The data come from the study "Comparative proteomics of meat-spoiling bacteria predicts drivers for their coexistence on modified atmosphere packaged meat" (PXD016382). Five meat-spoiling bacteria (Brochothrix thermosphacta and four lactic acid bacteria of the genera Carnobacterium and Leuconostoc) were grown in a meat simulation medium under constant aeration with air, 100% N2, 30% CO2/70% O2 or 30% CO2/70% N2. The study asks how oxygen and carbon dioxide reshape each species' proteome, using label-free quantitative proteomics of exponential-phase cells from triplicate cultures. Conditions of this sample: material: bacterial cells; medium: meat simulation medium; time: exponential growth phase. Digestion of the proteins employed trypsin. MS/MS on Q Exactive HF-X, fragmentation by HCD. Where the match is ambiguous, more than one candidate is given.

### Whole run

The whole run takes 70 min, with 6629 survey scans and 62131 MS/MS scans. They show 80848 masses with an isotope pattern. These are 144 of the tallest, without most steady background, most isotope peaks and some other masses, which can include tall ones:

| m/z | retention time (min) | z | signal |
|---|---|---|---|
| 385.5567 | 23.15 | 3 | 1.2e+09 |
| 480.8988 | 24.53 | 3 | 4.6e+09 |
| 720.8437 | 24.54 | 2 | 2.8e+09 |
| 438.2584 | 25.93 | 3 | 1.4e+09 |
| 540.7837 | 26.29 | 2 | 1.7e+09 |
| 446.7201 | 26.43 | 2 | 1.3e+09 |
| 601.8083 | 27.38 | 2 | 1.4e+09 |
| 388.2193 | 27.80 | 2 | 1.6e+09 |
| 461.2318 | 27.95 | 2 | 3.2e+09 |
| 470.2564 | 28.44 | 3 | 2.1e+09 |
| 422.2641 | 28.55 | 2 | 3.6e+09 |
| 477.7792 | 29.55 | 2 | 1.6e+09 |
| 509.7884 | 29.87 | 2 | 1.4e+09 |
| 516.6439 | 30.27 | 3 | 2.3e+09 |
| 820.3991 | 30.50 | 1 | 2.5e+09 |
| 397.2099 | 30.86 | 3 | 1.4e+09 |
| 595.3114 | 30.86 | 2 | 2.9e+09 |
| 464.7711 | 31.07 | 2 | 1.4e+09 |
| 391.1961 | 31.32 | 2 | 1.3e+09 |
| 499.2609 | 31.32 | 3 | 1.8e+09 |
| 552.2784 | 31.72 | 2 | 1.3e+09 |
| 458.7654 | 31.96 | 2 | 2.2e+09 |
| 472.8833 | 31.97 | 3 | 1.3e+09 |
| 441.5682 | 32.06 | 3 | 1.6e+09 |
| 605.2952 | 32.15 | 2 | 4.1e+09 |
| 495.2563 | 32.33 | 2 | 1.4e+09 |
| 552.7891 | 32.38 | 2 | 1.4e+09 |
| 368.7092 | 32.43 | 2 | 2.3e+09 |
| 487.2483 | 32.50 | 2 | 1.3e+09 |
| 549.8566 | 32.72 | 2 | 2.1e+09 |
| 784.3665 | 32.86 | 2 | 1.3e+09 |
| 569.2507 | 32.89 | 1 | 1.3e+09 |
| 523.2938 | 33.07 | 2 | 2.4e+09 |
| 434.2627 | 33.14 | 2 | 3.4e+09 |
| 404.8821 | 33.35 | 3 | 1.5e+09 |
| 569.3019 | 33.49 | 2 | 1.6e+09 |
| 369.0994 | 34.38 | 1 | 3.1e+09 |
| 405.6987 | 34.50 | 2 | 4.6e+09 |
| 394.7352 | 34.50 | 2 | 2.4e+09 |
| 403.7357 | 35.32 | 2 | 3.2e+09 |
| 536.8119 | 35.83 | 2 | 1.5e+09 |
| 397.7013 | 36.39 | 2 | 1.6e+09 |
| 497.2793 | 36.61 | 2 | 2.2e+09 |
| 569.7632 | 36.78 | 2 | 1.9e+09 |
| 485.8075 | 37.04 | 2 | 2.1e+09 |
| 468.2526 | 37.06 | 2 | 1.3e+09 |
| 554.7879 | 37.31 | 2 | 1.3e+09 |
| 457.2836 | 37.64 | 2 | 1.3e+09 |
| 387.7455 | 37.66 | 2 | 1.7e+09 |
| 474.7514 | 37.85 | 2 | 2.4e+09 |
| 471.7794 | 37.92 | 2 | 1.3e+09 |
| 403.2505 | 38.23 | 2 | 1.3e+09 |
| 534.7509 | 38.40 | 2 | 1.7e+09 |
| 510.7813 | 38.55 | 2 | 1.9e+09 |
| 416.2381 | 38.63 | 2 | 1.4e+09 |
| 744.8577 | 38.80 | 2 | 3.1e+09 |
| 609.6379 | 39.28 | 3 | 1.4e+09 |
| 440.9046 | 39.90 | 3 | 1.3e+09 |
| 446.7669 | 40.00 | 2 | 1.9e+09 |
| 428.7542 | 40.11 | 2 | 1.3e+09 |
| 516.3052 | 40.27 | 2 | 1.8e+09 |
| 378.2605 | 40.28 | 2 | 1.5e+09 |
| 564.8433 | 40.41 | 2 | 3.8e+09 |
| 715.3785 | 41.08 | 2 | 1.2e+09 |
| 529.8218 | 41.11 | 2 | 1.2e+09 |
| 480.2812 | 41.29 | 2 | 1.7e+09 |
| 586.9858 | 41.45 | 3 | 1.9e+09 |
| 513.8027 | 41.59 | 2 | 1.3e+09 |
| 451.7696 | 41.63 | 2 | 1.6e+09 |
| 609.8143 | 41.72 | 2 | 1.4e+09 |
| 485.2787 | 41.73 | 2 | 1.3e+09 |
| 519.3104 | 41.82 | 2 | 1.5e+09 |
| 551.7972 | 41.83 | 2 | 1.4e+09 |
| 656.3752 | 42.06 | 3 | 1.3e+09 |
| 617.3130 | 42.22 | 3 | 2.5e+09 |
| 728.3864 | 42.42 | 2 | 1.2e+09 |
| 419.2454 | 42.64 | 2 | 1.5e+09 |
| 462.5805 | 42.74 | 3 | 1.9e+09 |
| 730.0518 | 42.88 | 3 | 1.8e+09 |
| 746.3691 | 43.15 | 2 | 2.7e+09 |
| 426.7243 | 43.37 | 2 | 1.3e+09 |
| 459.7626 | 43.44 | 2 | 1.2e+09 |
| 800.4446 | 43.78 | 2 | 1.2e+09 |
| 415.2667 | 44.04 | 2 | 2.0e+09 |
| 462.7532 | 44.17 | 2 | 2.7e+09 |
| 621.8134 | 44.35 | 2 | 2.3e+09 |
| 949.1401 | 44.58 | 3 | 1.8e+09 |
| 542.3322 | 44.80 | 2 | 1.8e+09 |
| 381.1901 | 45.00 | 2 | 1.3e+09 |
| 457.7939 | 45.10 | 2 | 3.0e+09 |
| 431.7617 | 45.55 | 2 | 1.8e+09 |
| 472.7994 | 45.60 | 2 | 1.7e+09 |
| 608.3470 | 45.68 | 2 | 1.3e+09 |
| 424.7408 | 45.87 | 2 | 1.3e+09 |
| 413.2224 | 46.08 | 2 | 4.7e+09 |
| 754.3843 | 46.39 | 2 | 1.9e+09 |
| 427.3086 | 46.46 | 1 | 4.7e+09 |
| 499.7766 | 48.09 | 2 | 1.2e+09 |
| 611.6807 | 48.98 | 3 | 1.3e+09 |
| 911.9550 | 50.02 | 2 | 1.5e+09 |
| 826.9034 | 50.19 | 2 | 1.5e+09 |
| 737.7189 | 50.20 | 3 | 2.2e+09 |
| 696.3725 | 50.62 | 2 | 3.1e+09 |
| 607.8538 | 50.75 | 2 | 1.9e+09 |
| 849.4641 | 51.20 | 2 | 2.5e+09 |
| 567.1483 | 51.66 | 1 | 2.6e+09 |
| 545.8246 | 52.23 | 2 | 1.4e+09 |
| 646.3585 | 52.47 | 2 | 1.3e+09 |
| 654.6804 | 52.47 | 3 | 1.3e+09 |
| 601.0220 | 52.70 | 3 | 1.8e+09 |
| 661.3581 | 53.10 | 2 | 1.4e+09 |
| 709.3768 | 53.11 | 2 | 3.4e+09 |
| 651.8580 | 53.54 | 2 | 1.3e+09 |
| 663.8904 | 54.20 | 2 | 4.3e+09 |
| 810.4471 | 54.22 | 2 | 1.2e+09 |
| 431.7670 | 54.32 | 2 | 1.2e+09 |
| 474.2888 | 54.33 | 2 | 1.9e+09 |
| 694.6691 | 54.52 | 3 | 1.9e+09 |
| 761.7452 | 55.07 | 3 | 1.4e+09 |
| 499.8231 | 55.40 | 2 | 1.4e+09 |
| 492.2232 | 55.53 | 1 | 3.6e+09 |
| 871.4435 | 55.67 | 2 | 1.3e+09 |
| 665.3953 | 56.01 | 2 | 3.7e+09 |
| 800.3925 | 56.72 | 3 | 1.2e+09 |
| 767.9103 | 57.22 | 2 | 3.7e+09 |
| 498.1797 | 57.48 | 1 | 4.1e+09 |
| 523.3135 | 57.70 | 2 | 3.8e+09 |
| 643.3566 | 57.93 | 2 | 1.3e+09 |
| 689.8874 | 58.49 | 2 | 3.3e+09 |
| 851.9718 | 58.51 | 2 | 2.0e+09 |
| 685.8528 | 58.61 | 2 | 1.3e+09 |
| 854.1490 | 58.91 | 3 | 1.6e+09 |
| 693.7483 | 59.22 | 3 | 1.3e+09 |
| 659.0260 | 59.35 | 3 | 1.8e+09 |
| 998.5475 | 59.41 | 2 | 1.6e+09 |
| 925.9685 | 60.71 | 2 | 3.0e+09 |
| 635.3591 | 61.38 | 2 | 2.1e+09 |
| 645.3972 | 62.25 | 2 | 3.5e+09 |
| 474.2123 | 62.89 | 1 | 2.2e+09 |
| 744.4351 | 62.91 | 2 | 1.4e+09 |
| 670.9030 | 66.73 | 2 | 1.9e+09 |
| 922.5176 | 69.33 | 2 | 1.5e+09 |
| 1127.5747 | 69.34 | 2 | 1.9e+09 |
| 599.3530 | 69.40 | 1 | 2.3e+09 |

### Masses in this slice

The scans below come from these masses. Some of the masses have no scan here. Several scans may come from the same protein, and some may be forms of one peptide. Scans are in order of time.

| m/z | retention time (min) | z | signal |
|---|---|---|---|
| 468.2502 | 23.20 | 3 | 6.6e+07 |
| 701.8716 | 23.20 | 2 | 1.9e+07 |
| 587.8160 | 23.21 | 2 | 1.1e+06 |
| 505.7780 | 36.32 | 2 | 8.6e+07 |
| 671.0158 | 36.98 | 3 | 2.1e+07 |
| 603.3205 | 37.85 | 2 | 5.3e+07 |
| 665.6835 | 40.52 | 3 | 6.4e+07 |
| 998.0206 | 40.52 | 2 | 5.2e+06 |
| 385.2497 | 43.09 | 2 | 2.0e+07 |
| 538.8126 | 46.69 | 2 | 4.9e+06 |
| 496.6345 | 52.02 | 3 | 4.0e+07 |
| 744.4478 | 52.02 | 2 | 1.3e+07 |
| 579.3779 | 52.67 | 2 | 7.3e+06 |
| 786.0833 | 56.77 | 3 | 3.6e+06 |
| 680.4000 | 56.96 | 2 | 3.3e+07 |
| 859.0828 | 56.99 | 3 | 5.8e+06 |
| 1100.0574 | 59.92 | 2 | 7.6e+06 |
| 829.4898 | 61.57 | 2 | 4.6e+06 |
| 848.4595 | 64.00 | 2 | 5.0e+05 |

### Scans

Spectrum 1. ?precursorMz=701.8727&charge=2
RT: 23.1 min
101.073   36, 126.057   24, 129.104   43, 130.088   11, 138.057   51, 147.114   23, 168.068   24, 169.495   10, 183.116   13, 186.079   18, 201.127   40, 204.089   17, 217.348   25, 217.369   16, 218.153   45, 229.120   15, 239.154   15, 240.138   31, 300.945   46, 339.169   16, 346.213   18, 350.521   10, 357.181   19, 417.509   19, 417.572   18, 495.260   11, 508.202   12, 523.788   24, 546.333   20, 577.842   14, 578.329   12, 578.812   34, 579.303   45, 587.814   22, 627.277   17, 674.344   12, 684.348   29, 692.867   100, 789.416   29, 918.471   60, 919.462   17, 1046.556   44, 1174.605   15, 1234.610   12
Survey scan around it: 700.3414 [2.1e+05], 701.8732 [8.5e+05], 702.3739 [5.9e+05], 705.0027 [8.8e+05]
Identified fragments:
mz,ion
147.114,y1 +K
218.153,y2 +A
346.213,y3 +Q
546.333,y5 +SL
789.416,y7 +NE
918.471,y8 +E
1046.556,y9 +K
523.788,y9++
1174.605,y10 +Q
587.814,y10++
229.120,b2 +EV
357.181,b3 +Q
129.104,y1-H2O
130.088,y1-NH3
578.812,y10-H2O++
579.303,y10-NH3++
339.169,b3-H2O
201.127,a2
692.867,precursor-H2O++
101.073,imm Q
Hits:
1) EVQKENESLQAK, probability 0.99

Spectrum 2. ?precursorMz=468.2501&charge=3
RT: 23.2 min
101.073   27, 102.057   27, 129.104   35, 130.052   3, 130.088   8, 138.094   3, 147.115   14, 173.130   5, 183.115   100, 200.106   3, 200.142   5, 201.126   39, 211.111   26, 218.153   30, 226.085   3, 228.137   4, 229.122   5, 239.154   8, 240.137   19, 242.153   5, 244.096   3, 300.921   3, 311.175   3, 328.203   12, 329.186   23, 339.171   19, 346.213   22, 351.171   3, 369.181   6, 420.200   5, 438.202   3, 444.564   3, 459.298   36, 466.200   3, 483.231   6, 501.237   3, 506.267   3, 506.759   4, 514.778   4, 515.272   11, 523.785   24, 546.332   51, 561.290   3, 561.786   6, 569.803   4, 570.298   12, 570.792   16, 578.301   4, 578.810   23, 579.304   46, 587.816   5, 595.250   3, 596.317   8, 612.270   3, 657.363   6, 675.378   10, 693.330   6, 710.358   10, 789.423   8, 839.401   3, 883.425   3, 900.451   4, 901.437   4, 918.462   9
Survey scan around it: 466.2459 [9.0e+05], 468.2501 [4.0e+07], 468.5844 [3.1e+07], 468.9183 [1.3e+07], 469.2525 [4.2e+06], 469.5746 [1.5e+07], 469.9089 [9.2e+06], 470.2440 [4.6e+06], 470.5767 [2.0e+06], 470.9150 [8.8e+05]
Same neutral mass as scan 1, in a different charge state and at about the same time. Shared peaks include scan 1's y1, y2, y3, y5, y7, y8, y9++ and y10++.
Identified fragments:
mz,ion
147.115,y1 +K
218.153,y2 +A
346.213,y3 +Q
459.298,y4 +L
546.332,y5 +S
675.378,y6 +E
789.423,y7 +N
918.462,y8 +E
523.785,y9++ +K
587.816,y10++ +Q
229.122,b2 +EV
129.104,y1-H2O
130.088,y1-NH3
200.142,y2-H2O
328.203,y3-H2O
657.363,y6-H2O
900.451,y8-H2O
901.437,y8-NH3
514.778,y9-H2O++
515.272,y9-NH3++
578.810,y10-H2O++
579.304,y10-NH3++
211.111,b2-H2O
339.171,b3-H2O
596.317,b5-H2O
710.358,b6-H2O
839.401,b7-H2O
420.200,b7-H2O++
102.057,a1
201.126,a2
329.186,a3
200.106,int(QA)
226.085,int(EN-H2O)
228.137,int(VQ)
242.153,int(LQ)
244.096,int(EN)
501.237,int(KENE)
101.073,imm Q
Hits:
1) EVQKENESLQAK, probability 0.99

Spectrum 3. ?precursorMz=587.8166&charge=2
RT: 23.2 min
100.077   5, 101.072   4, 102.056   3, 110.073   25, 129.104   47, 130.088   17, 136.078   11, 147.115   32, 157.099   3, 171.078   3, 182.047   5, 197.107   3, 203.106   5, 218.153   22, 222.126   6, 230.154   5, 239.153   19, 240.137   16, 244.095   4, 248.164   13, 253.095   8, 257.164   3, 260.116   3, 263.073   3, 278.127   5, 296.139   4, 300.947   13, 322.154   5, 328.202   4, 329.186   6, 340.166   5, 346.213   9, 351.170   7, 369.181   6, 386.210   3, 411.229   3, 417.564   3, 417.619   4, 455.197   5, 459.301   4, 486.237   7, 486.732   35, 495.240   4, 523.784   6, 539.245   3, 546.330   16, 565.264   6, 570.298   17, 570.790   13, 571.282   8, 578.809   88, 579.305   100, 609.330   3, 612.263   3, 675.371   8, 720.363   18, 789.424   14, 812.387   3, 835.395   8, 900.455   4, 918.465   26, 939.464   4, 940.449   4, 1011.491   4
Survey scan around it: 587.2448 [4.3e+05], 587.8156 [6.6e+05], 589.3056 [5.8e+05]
Against scan 2, the neutral mass is about 228.11 Da lighter. The two peak together, so the shorter may have broken off the longer in the ion source. Shared peaks include scan 2's y2, y3, y4, y5, y6, y7, y8 and y9++.
Identified fragments:
mz,ion
147.115,y1 +K
218.153,y2 +A
346.213,y3 +Q
459.301,y4 +L
546.330,y5 +S
675.371,y6 +E
789.424,y7 +N
918.465,y8 +E
523.784,y9++ +K
257.164,b2 +QK
386.210,b3 +E
129.104,y1-H2O
130.088,y1-NH3
328.202,y3-H2O
329.186,y3-NH3
900.455,y8-H2O
239.153,b2-H2O
240.137,b2-NH3
369.181,b3-NH3
812.387,b7-NH3
939.464,b8-H2O
940.449,b8-NH3
1011.491,b9-NH3
101.072,a1
578.809,precursor-H2O++
579.305,precursor-NH3++
244.095,int(EN)
102.056,imm E
Hits:
1) QKENESLQAK, probability 0.99

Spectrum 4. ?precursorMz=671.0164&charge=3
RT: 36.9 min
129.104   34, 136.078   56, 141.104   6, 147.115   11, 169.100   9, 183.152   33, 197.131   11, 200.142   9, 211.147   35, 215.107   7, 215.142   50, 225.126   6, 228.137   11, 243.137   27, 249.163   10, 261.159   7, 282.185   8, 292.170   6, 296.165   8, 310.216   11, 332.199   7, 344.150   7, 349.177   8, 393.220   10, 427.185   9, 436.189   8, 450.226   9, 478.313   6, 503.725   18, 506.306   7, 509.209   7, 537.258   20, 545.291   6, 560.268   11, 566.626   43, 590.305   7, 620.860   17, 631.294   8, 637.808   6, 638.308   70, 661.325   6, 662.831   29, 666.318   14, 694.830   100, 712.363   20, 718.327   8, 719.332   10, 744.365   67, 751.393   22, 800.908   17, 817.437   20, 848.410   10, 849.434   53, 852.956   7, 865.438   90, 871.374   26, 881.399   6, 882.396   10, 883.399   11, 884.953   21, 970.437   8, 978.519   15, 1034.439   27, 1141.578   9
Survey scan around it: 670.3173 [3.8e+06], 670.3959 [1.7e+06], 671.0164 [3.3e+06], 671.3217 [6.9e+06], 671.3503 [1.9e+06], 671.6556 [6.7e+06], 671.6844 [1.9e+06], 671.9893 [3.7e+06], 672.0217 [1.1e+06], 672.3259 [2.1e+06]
Identified fragments:
mz,ion
147.115,y1 +K
261.159,y3 +GG
332.199,y4 +A
637.808,y14++
666.318,y15++ +G
694.830,y16++ +G
744.365,y17++ +V
800.908,y18++ +L
849.434,y19++ +P
566.626,y19+++
884.953,y20++ +A
590.305,y20+++
243.137,b2 +EI
129.104,y1-H2O
662.831,y16-CH4SO++
712.363,y17-CH4SO++
817.437,y19-CH4SO++
852.956,y20-CH4SO++
225.126,b2-H2O
296.165,b3-H2O
393.220,b4-H2O
506.306,b5-H2O
215.142,a2
282.185,int(IAP)
310.216,int(PLV)
Hits:
1) EIAPLVGGGGGGRPDM(+15.99)AQAGGK, probability 0.90

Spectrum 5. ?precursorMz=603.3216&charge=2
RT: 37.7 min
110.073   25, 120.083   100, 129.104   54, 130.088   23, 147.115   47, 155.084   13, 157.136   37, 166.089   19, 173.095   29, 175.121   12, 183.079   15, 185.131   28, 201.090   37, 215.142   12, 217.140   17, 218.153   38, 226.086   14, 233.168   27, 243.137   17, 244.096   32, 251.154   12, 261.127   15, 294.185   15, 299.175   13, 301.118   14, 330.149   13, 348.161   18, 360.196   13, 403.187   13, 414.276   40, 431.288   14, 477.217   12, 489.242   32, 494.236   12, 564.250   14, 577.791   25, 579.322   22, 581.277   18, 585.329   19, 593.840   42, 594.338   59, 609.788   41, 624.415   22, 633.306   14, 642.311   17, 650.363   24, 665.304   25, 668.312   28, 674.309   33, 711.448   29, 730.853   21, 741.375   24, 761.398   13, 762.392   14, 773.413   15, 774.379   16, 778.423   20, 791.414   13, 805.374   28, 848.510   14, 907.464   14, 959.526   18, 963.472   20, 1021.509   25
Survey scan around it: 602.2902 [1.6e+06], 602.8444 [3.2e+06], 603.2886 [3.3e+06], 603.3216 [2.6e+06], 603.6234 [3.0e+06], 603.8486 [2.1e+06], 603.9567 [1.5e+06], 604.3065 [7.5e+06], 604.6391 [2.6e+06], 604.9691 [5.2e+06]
Identified fragments:
mz,ion
147.115,y1 +K
294.185,y2 +F
579.322,y5 +GEV
650.363,y6 +A
778.423,y7 +Q
907.464,y8 +E
1021.509,y9 +N
185.131,b2 +LA
299.175,b3 +N
129.104,y1-H2O
130.088,y1-NH3
761.398,y7-NH3
157.136,a2
120.083,imm F
Hits:
1) LANEQAGEVFK, probability 0.99
Probably co-isolated: QDLHSPLPVAK (2+, m/z 602.85): y2 218.153, b2 244.096, y4 414.276, b5 581.277, y6 624.415, y7 711.448, b7 791.414, y8 848.510

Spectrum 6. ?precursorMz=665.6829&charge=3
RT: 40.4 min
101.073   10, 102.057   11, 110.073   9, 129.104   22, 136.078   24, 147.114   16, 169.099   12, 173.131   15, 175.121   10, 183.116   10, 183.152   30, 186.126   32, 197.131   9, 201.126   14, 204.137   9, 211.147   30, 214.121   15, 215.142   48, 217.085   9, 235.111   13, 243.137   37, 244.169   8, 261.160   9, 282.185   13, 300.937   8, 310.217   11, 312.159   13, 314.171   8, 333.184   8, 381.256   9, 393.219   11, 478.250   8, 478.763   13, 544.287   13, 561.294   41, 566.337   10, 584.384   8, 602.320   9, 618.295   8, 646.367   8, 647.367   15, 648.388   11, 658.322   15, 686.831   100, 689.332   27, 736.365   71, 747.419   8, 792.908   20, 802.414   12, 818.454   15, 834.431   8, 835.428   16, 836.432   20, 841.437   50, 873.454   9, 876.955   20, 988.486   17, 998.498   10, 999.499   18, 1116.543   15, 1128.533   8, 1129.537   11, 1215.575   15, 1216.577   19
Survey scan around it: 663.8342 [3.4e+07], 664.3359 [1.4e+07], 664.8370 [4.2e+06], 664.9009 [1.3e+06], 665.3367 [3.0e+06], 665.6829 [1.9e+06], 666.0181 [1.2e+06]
Relative to scan 4, the neutral mass is about 16.00 Da lighter. The peaks in common include that scan's b2, y1 and y3. Shifted by that mass, divided by the ion's charge: that scan's y15++ to 658.322, y16++ to 686.831, y17++ to 736.365, y18++ to 792.908, y19++ to 841.437.
Identified fragments:
mz,ion
147.114,y1 +K
204.137,y2 +G
261.160,y3 +G
658.322,y15++
686.831,y16++ +G
736.365,y17++ +V
792.908,y18++ +L
841.437,y19++ +P
561.294,y19+++
876.955,y20++ +A
243.137,b2 +EI
314.171,b3 +A
129.104,y1-H2O
186.126,y2-H2O
393.219,b4-H2O
102.057,a1
215.142,a2
214.121,int(VGG)
282.185,int(IAP)
310.217,int(PLV)
381.256,int(APLV)
101.073,imm Q
Hits:
1) EIAPLVGGGGGGRPDMAQAGGK, probability 0.90

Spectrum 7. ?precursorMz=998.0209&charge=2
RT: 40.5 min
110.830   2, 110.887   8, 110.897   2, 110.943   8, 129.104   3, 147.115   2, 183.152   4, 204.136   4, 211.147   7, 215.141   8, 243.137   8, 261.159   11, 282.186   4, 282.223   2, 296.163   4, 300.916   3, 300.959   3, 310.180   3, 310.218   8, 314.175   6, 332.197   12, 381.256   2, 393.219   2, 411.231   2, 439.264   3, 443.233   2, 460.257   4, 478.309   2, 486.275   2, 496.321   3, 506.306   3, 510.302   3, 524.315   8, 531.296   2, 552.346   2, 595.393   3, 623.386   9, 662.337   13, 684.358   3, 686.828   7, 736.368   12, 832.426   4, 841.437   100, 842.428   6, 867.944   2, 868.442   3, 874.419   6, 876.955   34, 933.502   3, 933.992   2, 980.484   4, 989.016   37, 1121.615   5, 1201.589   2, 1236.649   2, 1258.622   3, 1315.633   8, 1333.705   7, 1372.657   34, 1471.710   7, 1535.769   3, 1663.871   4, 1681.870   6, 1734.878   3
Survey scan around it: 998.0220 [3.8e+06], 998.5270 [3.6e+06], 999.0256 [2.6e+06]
Same neutral mass as scan 6, at another charge and at about the same time. The peaks in common include scan 6's b3, y1, y2, y3, y16++, y17++, y19++ and y20++.
Identified fragments:
mz,ion
147.115,y1 +K
204.136,y2 +G
261.159,y3 +G
332.197,y4 +A
460.257,y5 +Q
531.296,y6 +A
662.337,y7 +M
874.419,y9 +PD
1201.589,y13
1258.622,y14 +G
1315.633,y15 +G
1372.657,y16 +G
686.828,y16++
736.368,y17++ +V
1681.870,y19 +PL
841.437,y19++
876.955,y20++ +A
933.502,y21++ +I
243.137,b2 +EI
314.175,b3 +A
411.231,b4 +P
524.315,b5 +L
623.386,b6 +V
1121.615,b13
1333.705,b15 +PD
832.426,b18++ +MAQ
1734.878,b19 +A
867.944,b19++
129.104,y1-H2O
443.233,y5-NH3
868.442,y20-NH3++
296.163,b3-H2O
393.219,b4-H2O
506.306,b5-H2O
215.141,a2
496.321,a5
595.393,a6
989.016,precursor-H2O++
183.152,int(PL-CO)
211.147,int(PL)
282.186,int(IAP)
310.218,int(PLV)
381.256,int(APLV)
Hits:
1) EIAPLVGGGGGGRPDMAQAGGK, probability 0.99

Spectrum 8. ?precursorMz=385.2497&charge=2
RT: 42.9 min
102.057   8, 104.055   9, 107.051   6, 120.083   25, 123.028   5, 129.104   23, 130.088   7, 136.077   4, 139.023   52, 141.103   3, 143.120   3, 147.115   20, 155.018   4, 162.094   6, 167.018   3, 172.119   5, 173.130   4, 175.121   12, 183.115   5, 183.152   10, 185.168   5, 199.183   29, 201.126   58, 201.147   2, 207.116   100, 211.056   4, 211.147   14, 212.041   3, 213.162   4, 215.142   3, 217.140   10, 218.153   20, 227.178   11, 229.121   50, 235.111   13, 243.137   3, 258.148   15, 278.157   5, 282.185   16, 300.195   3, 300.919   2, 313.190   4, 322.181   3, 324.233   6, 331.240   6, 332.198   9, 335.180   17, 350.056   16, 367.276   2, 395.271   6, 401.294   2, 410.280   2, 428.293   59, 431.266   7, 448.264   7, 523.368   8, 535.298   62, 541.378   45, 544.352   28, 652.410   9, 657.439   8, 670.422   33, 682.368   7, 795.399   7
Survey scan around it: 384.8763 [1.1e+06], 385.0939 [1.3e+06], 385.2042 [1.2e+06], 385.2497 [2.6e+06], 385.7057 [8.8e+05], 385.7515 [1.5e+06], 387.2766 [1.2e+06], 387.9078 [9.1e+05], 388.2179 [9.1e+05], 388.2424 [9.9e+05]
Identified fragments:
mz,ion
147.115,y1 +K
218.153,y2 +A
331.240,y3 +L
428.293,y4 +P
541.378,y5 +L
670.422,y6 +E
229.121,b2 +VE
129.104,y1-H2O
130.088,y1-NH3
410.280,y4-H2O
652.410,y6-H2O
201.126,a2
282.185,int(PLA)
324.233,int(LPL)
395.271,int(LPLA)
102.057,imm E
Hits:
1) VELPLAK, probability 0.75
2) VELPIAK, probability 0.25
Leucine and isoleucine cannot be told apart here.

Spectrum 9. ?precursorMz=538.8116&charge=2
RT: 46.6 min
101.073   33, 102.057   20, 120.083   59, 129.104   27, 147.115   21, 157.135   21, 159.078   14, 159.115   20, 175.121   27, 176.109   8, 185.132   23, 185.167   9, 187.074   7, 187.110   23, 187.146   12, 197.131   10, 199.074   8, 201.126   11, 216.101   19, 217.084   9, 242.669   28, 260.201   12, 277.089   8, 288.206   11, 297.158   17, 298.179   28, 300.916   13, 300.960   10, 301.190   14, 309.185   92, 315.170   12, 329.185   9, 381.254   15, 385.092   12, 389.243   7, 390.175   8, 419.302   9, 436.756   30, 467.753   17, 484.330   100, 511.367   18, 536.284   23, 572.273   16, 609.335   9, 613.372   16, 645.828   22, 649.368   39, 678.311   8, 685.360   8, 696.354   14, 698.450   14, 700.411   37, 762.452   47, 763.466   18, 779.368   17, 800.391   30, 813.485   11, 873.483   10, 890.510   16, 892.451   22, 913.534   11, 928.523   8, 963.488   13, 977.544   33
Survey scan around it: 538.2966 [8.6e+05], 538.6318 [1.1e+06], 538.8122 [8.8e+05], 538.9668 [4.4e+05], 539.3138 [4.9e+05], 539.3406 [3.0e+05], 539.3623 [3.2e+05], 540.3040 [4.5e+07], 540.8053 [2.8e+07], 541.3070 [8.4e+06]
Identified fragments:
mz,ion
147.115,y1 +K
260.201,y2 +L
389.243,y3 +E
536.284,y4 +M(+15.99)
649.368,y5 +L
762.452,y6 +L
890.510,y7 +Q
977.544,y8 +S
187.110,b2 +VS
315.170,b3 +Q
129.104,y1-H2O
698.450,y6-CH4SO
873.483,y7-NH3
436.756,y7-H2O++
297.158,b3-H2O
800.391,b7-NH3
159.115,a2
329.185,int(SQL)
390.175,int(LM(+15.99)E)
101.073,imm Q
102.057,imm E
Hits:
1) VSQLLM(+15.99)ELK, probability 0.99
Probably co-isolated: IALTFDDGPK (2+, m/z 538.79): b2 185.132, y3 301.190, y7 779.368, y8 892.451, y9 963.488

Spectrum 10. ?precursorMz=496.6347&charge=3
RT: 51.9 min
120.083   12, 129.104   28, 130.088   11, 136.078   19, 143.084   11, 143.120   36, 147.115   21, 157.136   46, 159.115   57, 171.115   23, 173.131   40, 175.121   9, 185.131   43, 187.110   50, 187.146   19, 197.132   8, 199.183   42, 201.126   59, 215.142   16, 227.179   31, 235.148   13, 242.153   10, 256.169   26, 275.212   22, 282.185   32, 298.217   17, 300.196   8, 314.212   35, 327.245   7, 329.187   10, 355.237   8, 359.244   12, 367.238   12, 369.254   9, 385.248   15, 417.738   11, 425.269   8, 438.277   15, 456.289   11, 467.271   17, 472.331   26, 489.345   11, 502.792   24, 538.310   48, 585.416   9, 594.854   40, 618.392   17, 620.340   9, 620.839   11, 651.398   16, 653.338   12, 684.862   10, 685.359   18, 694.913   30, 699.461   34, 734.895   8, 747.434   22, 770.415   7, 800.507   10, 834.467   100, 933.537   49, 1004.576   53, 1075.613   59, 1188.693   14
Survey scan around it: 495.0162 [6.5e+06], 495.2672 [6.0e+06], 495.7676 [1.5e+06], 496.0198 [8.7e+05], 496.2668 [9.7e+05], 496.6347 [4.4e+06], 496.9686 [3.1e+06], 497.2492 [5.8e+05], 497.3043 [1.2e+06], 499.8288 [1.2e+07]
Identified fragments:
mz,ion
147.115,y1 +K
275.212,y2 +K
489.345,y4 +TI
618.392,y5 +E
747.434,y6 +E
834.467,y7 +S
417.738,y7++
933.537,y8 +V
467.271,y8++
1004.576,y9 +A
502.792,y9++
1075.613,y10 +A
538.310,y10++
1188.693,y11 +L
594.854,y11++
651.398,y12++ +L
694.913,y13++ +S
187.110,b2 +VS
300.196,b3 +L
129.104,y1-H2O
130.088,y1-NH3
282.185,b3-H2O
159.115,a2
143.084,int(AA)
143.120,int(AV-CO)
157.136,int(LA-CO)
171.115,int(AV)
173.131,int(SL-CO)
185.131,int(LA)
187.146,int(TI-CO)
197.132,int(TI-H2O)
199.183,int(LL-CO)
201.126,int(SL)
215.142,int(TI)
227.179,int(LL)
242.153,int(AAV)
256.169,int(LAA)
298.217,int(LLA)
314.212,int(SLL)
329.187,int(AAVS)
355.237,int(LAAV)
369.254,int(LLAA)
385.248,int(SLLA)
Hits:
1) VSLLAAVSEETIKK, probability 0.99

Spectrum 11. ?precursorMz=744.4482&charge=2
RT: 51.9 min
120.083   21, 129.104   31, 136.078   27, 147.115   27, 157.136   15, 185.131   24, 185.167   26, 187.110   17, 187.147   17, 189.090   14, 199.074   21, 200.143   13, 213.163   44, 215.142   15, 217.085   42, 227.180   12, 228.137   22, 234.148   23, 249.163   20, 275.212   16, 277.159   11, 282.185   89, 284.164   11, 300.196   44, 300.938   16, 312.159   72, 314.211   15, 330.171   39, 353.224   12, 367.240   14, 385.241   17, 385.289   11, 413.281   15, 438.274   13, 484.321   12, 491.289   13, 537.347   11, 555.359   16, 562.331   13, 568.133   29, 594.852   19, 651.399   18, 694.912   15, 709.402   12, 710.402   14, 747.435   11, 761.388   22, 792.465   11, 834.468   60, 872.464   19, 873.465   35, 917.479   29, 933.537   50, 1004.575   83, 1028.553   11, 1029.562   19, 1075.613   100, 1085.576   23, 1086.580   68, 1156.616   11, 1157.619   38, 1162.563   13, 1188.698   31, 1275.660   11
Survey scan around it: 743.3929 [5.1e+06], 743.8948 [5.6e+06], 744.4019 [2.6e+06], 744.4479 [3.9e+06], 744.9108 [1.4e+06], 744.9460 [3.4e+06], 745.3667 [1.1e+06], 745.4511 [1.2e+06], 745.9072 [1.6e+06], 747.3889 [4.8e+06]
Same neutral mass as scan 10, in a different charge state and at about the same time. The peaks in common include scan 10's y7, y8, y9, y10, y11, y11++, y12++ and y13++.
Identified fragments:
mz,ion
147.115,y1 +K
275.212,y2 +K
747.435,y6
834.468,y7 +S
933.537,y8 +V
1004.575,y9 +A
1075.613,y10 +A
1188.698,y11 +L
594.852,y11++
651.399,y12++ +L
694.912,y13++ +S
187.110,b2 +VS
300.196,b3 +L
413.281,b4 +L
484.321,b5 +A
555.359,b6 +A
129.104,y1-H2O
282.185,b3-H2O
537.347,b6-H2O
385.289,a4
314.211,int(SLL)
Hits:
1) VSLLAAVSEETIKK, probability 0.99
Probably co-isolated: DTLAGGVYFASAVSK (2+, m/z 743.40): b2 217.085, y2 234.148, b3 330.171, y5 491.289, y6 562.331, y7 709.402, y8 872.464, y10 1028.553, y11 1085.576, y12 1156.616

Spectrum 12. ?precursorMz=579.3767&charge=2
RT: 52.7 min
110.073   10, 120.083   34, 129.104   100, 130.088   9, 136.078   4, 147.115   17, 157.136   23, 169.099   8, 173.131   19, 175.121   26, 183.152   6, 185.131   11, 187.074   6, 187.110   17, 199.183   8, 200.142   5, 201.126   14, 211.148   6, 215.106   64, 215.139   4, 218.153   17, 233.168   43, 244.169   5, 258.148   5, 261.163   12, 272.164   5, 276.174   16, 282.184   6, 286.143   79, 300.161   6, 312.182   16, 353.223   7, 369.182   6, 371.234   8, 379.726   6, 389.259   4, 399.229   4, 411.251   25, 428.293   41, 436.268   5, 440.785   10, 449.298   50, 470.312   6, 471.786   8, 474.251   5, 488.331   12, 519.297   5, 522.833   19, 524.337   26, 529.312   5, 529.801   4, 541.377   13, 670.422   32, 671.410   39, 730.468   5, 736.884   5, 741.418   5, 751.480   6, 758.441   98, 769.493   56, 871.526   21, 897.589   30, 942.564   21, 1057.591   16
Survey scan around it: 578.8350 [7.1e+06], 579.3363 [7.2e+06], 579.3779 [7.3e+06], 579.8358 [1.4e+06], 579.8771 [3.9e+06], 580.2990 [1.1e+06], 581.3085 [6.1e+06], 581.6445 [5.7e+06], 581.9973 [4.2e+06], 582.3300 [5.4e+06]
Identified fragments:
mz,ion
147.115,y1 +K
218.153,y2 +A
428.293,y4 +PL
541.377,y5 +L
670.422,y6 +E
769.493,y7 +V
897.589,y8 +K
449.298,y8++
522.833,y9++ +F
261.163,b2 +LF
389.259,b3 +K
488.331,b4 +V
129.104,y1-H2O
130.088,y1-NH3
200.142,y2-H2O
201.126,y2-NH3
751.480,y7-H2O
440.785,y8-NH3++
233.168,a2
282.184,int(PLA)
120.083,imm F
Hits:
1) LFKVELPLAK, probability 0.75
2) LFKVELPIAK, probability 0.25
Leucine and isoleucine cannot be told apart here.
Probably co-isolated: VDALSFIVHR (2+, m/z 578.84): y1 175.121, b2 215.106, b3 286.143, y2 312.182, b4 399.229, y3 411.251, y4 524.337, y5 671.410, y6 758.441, y7 871.526, y8 942.564, y9 1057.591

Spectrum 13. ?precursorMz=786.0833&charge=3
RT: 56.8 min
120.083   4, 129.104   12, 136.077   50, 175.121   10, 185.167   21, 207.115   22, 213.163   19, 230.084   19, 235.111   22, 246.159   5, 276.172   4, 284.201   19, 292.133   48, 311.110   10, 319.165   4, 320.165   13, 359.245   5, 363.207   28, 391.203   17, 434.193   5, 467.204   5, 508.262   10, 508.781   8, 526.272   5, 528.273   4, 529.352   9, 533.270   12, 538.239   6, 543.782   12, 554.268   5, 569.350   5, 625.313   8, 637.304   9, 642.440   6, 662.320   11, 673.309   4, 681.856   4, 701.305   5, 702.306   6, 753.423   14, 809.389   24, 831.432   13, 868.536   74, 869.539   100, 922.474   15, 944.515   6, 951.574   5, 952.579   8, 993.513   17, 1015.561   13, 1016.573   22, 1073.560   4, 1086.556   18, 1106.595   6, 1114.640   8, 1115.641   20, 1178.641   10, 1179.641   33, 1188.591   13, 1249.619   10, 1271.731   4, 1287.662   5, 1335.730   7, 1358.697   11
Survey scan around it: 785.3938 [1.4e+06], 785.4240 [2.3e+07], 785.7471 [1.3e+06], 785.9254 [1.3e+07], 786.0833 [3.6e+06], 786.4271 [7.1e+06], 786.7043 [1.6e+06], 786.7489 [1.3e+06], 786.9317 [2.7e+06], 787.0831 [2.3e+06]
Identified fragments:
mz,ion
175.121,y1 +R
276.172,y2 +T
533.270,y4 +EQ
662.320,y5 +E
809.389,y6 +F
922.474,y7 +L
993.513,y8 +A
1106.595,y9 +L
569.350,b5
508.262,b9++
1086.556,b10 +A
543.782,b10++
1249.619,b11 +Y
625.313,b11++
681.856,b12++ +L
120.083,imm F
136.077,imm Y
Hits:
1) RIEAVTSEEAYLALFEEQTR picked at isotope +1, probability 0.99

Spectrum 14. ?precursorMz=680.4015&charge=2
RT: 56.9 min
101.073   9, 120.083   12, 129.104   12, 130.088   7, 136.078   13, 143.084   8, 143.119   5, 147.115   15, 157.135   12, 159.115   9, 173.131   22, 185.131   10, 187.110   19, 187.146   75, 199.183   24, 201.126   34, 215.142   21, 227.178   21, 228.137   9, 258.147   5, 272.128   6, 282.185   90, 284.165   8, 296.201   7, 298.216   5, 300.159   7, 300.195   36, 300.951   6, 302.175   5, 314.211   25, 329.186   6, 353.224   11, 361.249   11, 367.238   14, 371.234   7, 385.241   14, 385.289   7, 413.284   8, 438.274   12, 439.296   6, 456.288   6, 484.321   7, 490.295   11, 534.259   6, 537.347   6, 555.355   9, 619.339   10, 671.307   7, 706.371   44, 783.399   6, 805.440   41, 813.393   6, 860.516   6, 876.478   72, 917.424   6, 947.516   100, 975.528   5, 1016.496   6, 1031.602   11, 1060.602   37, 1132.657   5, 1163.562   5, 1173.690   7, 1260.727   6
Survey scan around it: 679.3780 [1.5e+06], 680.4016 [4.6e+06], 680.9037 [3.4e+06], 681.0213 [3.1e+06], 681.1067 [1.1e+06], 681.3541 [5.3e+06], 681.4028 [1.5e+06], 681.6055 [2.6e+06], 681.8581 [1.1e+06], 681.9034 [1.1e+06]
Relative to scan 11, the neutral mass is about 128.09 Da lighter. The peaks in common include scan 11's b2, b3, b4, b5, b6 and y1. Moved by the same mass: that scan's y6 to 619.339 (y5 here), y7 to 706.371 (y6 here), y8 to 805.440 (y7 here), y9 to 876.478 (y8 here), y10 to 947.516 (y9 here).
Identified fragments:
mz,ion
147.115,y1 +K
361.249,y3 +TI
490.295,y4 +E
619.339,y5 +E
706.371,y6 +S
805.440,y7 +V
876.478,y8 +A
947.516,y9 +A
1060.602,y10 +L
1173.690,y11 +L
1260.727,y12 +S
187.110,b2 +VS
300.195,b3 +L
413.284,b4 +L
484.321,b5 +A
555.355,b6 +A
129.104,y1-H2O
130.088,y1-NH3
282.185,b3-H2O
537.347,b6-H2O
159.115,a2
385.289,a4
143.084,int(AA)
157.135,int(LA-CO)
173.131,int(SL-CO)
185.131,int(LA)
187.146,int(TI-CO)
199.183,int(LL-CO)
201.126,int(SL)
215.142,int(TI)
227.178,int(LL)
258.147,int(AVS)
296.201,int(SLL-H2O)
298.216,int(LLA)
314.211,int(SLL)
329.186,int(AAVS)
Hits:
1) VSLLAAVSEETIK, probability 0.99

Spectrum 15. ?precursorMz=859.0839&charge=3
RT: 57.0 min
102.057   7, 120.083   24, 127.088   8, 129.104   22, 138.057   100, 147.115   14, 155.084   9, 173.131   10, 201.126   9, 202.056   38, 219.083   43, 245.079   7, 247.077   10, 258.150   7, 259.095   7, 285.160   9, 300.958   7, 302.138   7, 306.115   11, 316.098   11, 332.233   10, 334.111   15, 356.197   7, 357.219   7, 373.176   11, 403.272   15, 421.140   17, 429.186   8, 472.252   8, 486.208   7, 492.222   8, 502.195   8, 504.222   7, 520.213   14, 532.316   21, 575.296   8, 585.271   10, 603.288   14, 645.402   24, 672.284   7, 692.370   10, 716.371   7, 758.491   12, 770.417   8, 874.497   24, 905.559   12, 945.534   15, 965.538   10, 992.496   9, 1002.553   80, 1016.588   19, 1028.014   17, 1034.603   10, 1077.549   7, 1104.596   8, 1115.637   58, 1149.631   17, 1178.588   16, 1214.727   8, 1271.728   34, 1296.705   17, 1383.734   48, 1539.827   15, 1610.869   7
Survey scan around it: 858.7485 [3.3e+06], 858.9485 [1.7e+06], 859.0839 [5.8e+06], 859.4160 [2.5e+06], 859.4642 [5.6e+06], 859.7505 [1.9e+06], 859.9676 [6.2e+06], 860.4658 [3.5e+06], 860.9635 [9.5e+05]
Identified fragments:
mz,ion
147.115,y1 +K
332.233,y3 +GK
403.272,y4 +A
532.316,y5 +E
645.402,y6 +I
758.491,y7 +I
905.559,y8 +F
1034.603,y9 +E
1149.631,y10 +D
1296.705,y11 +F
1383.734,y12 +S
692.370,y12++
1539.827,y14 +GV
770.417,y14++
1610.869,y15 +A
992.496,y18++ +DEE
1028.014,y19++ +A
1077.549,y20++ +V
1178.588,y22++ +SD
219.083,b2 +AM(+15.99)
306.115,b3 +S
421.140,b4 +D
520.213,b5 +V
129.104,y1-H2O
258.150,y5-NH3++
1016.588,y9-H2O
155.084,b2-CH4SO
492.222,a5
302.138,int(SDV)
373.176,int(SDVA)
102.057,imm E
120.083,imm F
Hits:
1) AM(+15.99)SDVADEEAGVSFDEFIIEAGKK picked at isotope +1, probability 0.99

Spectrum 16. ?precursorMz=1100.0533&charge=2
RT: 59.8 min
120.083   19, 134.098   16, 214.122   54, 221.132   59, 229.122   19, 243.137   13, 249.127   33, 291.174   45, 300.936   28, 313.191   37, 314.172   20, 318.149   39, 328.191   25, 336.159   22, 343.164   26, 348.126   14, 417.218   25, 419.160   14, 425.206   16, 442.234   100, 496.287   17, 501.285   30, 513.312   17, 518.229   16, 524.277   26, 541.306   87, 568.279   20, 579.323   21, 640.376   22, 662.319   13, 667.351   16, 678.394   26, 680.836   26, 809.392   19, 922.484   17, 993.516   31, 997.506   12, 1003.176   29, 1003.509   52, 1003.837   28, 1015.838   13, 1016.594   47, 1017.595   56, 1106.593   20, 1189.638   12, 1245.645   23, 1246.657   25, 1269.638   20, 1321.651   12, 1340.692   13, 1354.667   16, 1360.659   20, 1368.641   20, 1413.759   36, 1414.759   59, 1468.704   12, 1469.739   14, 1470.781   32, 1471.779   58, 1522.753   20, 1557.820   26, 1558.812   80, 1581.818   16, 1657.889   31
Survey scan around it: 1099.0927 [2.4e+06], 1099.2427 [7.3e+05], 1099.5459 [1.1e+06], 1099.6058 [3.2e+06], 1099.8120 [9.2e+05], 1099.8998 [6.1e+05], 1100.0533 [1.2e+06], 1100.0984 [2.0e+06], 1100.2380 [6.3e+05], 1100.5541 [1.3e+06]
Identified fragments:
mz,ion
662.319,y5
809.392,y6 +F
922.484,y7 +L
993.516,y8 +A
1106.593,y9 +L
1269.638,y10 +Y
1340.692,y11 +A
1469.739,y12 +E
243.137,b2 +IE
314.172,b3 +A
496.287,b5-H2O
120.083,imm F
Hits:
1) IEAVTSEEAYLALFEEQTR, probability 0.90

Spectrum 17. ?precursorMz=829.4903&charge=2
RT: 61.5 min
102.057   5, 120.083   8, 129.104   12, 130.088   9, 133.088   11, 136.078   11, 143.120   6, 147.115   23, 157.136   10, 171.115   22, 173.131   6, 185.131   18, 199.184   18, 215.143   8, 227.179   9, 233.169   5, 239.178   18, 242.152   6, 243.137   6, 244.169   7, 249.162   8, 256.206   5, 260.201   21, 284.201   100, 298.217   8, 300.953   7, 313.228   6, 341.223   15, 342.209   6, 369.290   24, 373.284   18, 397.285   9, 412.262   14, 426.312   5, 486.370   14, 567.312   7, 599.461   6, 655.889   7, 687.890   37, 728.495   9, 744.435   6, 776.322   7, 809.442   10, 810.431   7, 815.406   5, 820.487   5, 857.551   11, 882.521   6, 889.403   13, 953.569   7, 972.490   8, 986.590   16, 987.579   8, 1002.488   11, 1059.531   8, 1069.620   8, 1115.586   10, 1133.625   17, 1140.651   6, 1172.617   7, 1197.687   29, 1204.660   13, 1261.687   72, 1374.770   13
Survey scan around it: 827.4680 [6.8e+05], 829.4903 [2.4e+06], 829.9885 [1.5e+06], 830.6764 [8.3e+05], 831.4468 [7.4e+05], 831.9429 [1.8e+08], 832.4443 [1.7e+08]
Identified fragments:
mz,ion
147.115,y1 +K
260.201,y2 +L
373.284,y3 +L
486.370,y4 +L
599.461,y5 +I
728.495,y6 +E
857.551,y7 +E
986.590,y8 +E
1133.625,y9 +M(+15.99)
567.312,y9++
1204.660,y10 +A
1261.687,y11 +G
1374.770,y12 +I
687.890,y12++
744.435,y13++ +I
171.115,b2 +IG
284.201,b3 +I
397.285,b4 +I
1059.531,b10
1172.617,b11 +I
129.104,y1-H2O
130.088,y1-NH3
1069.620,y9-CH4SO
1197.687,y11-CH4SO
655.889,y12-CH4SO++
143.120,a2
256.206,a3
369.290,a4
820.487,precursor-H2O++
199.184,int(II-CO)
215.143,int(EI-CO)
227.179,int(II)
242.152,int(IGA)
243.137,int(EI)
341.223,int(GIIG)
102.057,imm E
Hits:
1) IGIIGAM(+15.99)EEEILLLK, probability 0.99

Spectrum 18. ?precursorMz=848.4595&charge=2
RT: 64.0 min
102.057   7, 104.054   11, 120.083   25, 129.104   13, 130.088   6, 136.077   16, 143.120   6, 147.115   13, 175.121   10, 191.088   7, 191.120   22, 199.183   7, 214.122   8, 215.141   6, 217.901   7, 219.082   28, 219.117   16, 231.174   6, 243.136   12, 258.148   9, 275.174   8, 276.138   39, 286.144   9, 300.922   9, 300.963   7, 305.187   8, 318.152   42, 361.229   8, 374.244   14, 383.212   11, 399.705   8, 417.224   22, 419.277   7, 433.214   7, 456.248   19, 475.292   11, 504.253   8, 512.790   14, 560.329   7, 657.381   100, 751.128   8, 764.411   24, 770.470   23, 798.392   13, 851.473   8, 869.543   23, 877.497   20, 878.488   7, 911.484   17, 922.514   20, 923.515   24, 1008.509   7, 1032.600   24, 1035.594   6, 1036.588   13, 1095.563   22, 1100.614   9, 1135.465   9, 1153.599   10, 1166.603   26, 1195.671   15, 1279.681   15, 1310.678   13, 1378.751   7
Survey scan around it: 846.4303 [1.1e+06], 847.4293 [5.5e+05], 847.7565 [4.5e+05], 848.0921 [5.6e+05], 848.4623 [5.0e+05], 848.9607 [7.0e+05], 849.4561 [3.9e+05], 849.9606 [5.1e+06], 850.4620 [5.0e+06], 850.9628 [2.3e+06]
Identified fragments:
mz,ion
147.115,y1 +K
305.187,y3 +GT
475.292,y5 +GL
764.411,y8 +GTM
877.497,y9 +I
1008.509,y10 +M
1095.563,y11 +S
1166.603,y12 +A
1279.681,y13 +I
1378.751,y14 +V
219.082,b2 +SM
318.152,b3 +V
417.224,b4 +V
129.104,y1-H2O
130.088,y1-NH3
191.088,a2
104.054,imm M
Hits:
1) SMVVIASMIGTMGLGTK, probability 0.99

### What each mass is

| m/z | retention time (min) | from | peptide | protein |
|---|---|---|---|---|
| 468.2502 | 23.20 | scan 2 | EVQKENESLQAK | alaS |
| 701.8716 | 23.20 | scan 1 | EVQKENESLQAK | alaS |
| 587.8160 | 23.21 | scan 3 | QKENESLQAK | alaS |
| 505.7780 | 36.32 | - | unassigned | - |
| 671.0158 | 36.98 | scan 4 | EIAPLVGGGGGGRPDM(+15.99)AQAGGK | alaS |
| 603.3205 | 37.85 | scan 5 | LANEQAGEVFK | alaS |
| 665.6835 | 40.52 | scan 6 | EIAPLVGGGGGGRPDMAQAGGK | alaS |
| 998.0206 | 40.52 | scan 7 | EIAPLVGGGGGGRPDMAQAGGK | alaS |
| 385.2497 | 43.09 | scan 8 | VELPLAK (I or L uncertain) | Proline/glycine betaine ABC transporter permease (A0AAW9K947) |
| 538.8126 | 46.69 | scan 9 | VSQLLM(+15.99)ELK | alaS |
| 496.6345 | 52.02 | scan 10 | VSLLAAVSEETIKK | alaS |
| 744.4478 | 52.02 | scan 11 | VSLLAAVSEETIKK | alaS |
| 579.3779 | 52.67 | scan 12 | LFKVELPLAK (I or L uncertain) | Proline/glycine betaine ABC transporter permease (A0AAW9K947) |
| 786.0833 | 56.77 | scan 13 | RIEAVTSEEAYLALFEEQTR picked at isotope +1 | alaS |
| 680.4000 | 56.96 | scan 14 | VSLLAAVSEETIK | alaS |
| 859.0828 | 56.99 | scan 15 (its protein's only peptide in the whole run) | AM(+15.99)SDVADEEAGVSFDEFIIEAGKK picked at isotope +1 | mtnN (rests on one peptide) |
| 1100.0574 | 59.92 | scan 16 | IEAVTSEEAYLALFEEQTR | alaS |
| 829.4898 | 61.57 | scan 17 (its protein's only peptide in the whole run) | IGIIGAM(+15.99)EEEILLLK | mtnN (rests on one peptide) |
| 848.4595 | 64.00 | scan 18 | SMVVIASMIGTMGLGTK | Proline/glycine betaine ABC transporter permease (A0AAW9K947) |

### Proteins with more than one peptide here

- Scans 1, 2, 3, 4, 5, 6, 7, 9, 10, 11, 13, 14 and 16: 9 peptides of Alanine--tRNA ligase (alaS, A0AAW9K365). These scans cover residues 698-717, 737-768, 817-830 and 840-861 of its 881 residues.
- Scans 8, 12 and 18: 3 peptides of Proline/glycine betaine ABC transporter permease (RAK27_16965, A0AAW9K947). These scans cover residues 200-209 and 225-241 of its 282 residues.
- Scans 15 and 17: 2 peptides of 5'-methylthioadenosine/S-adenosylhomocysteine nucleosidase (mtnN, A0AAW9JX30). These scans cover residues 3-17 and 194-217 of its 230 residues.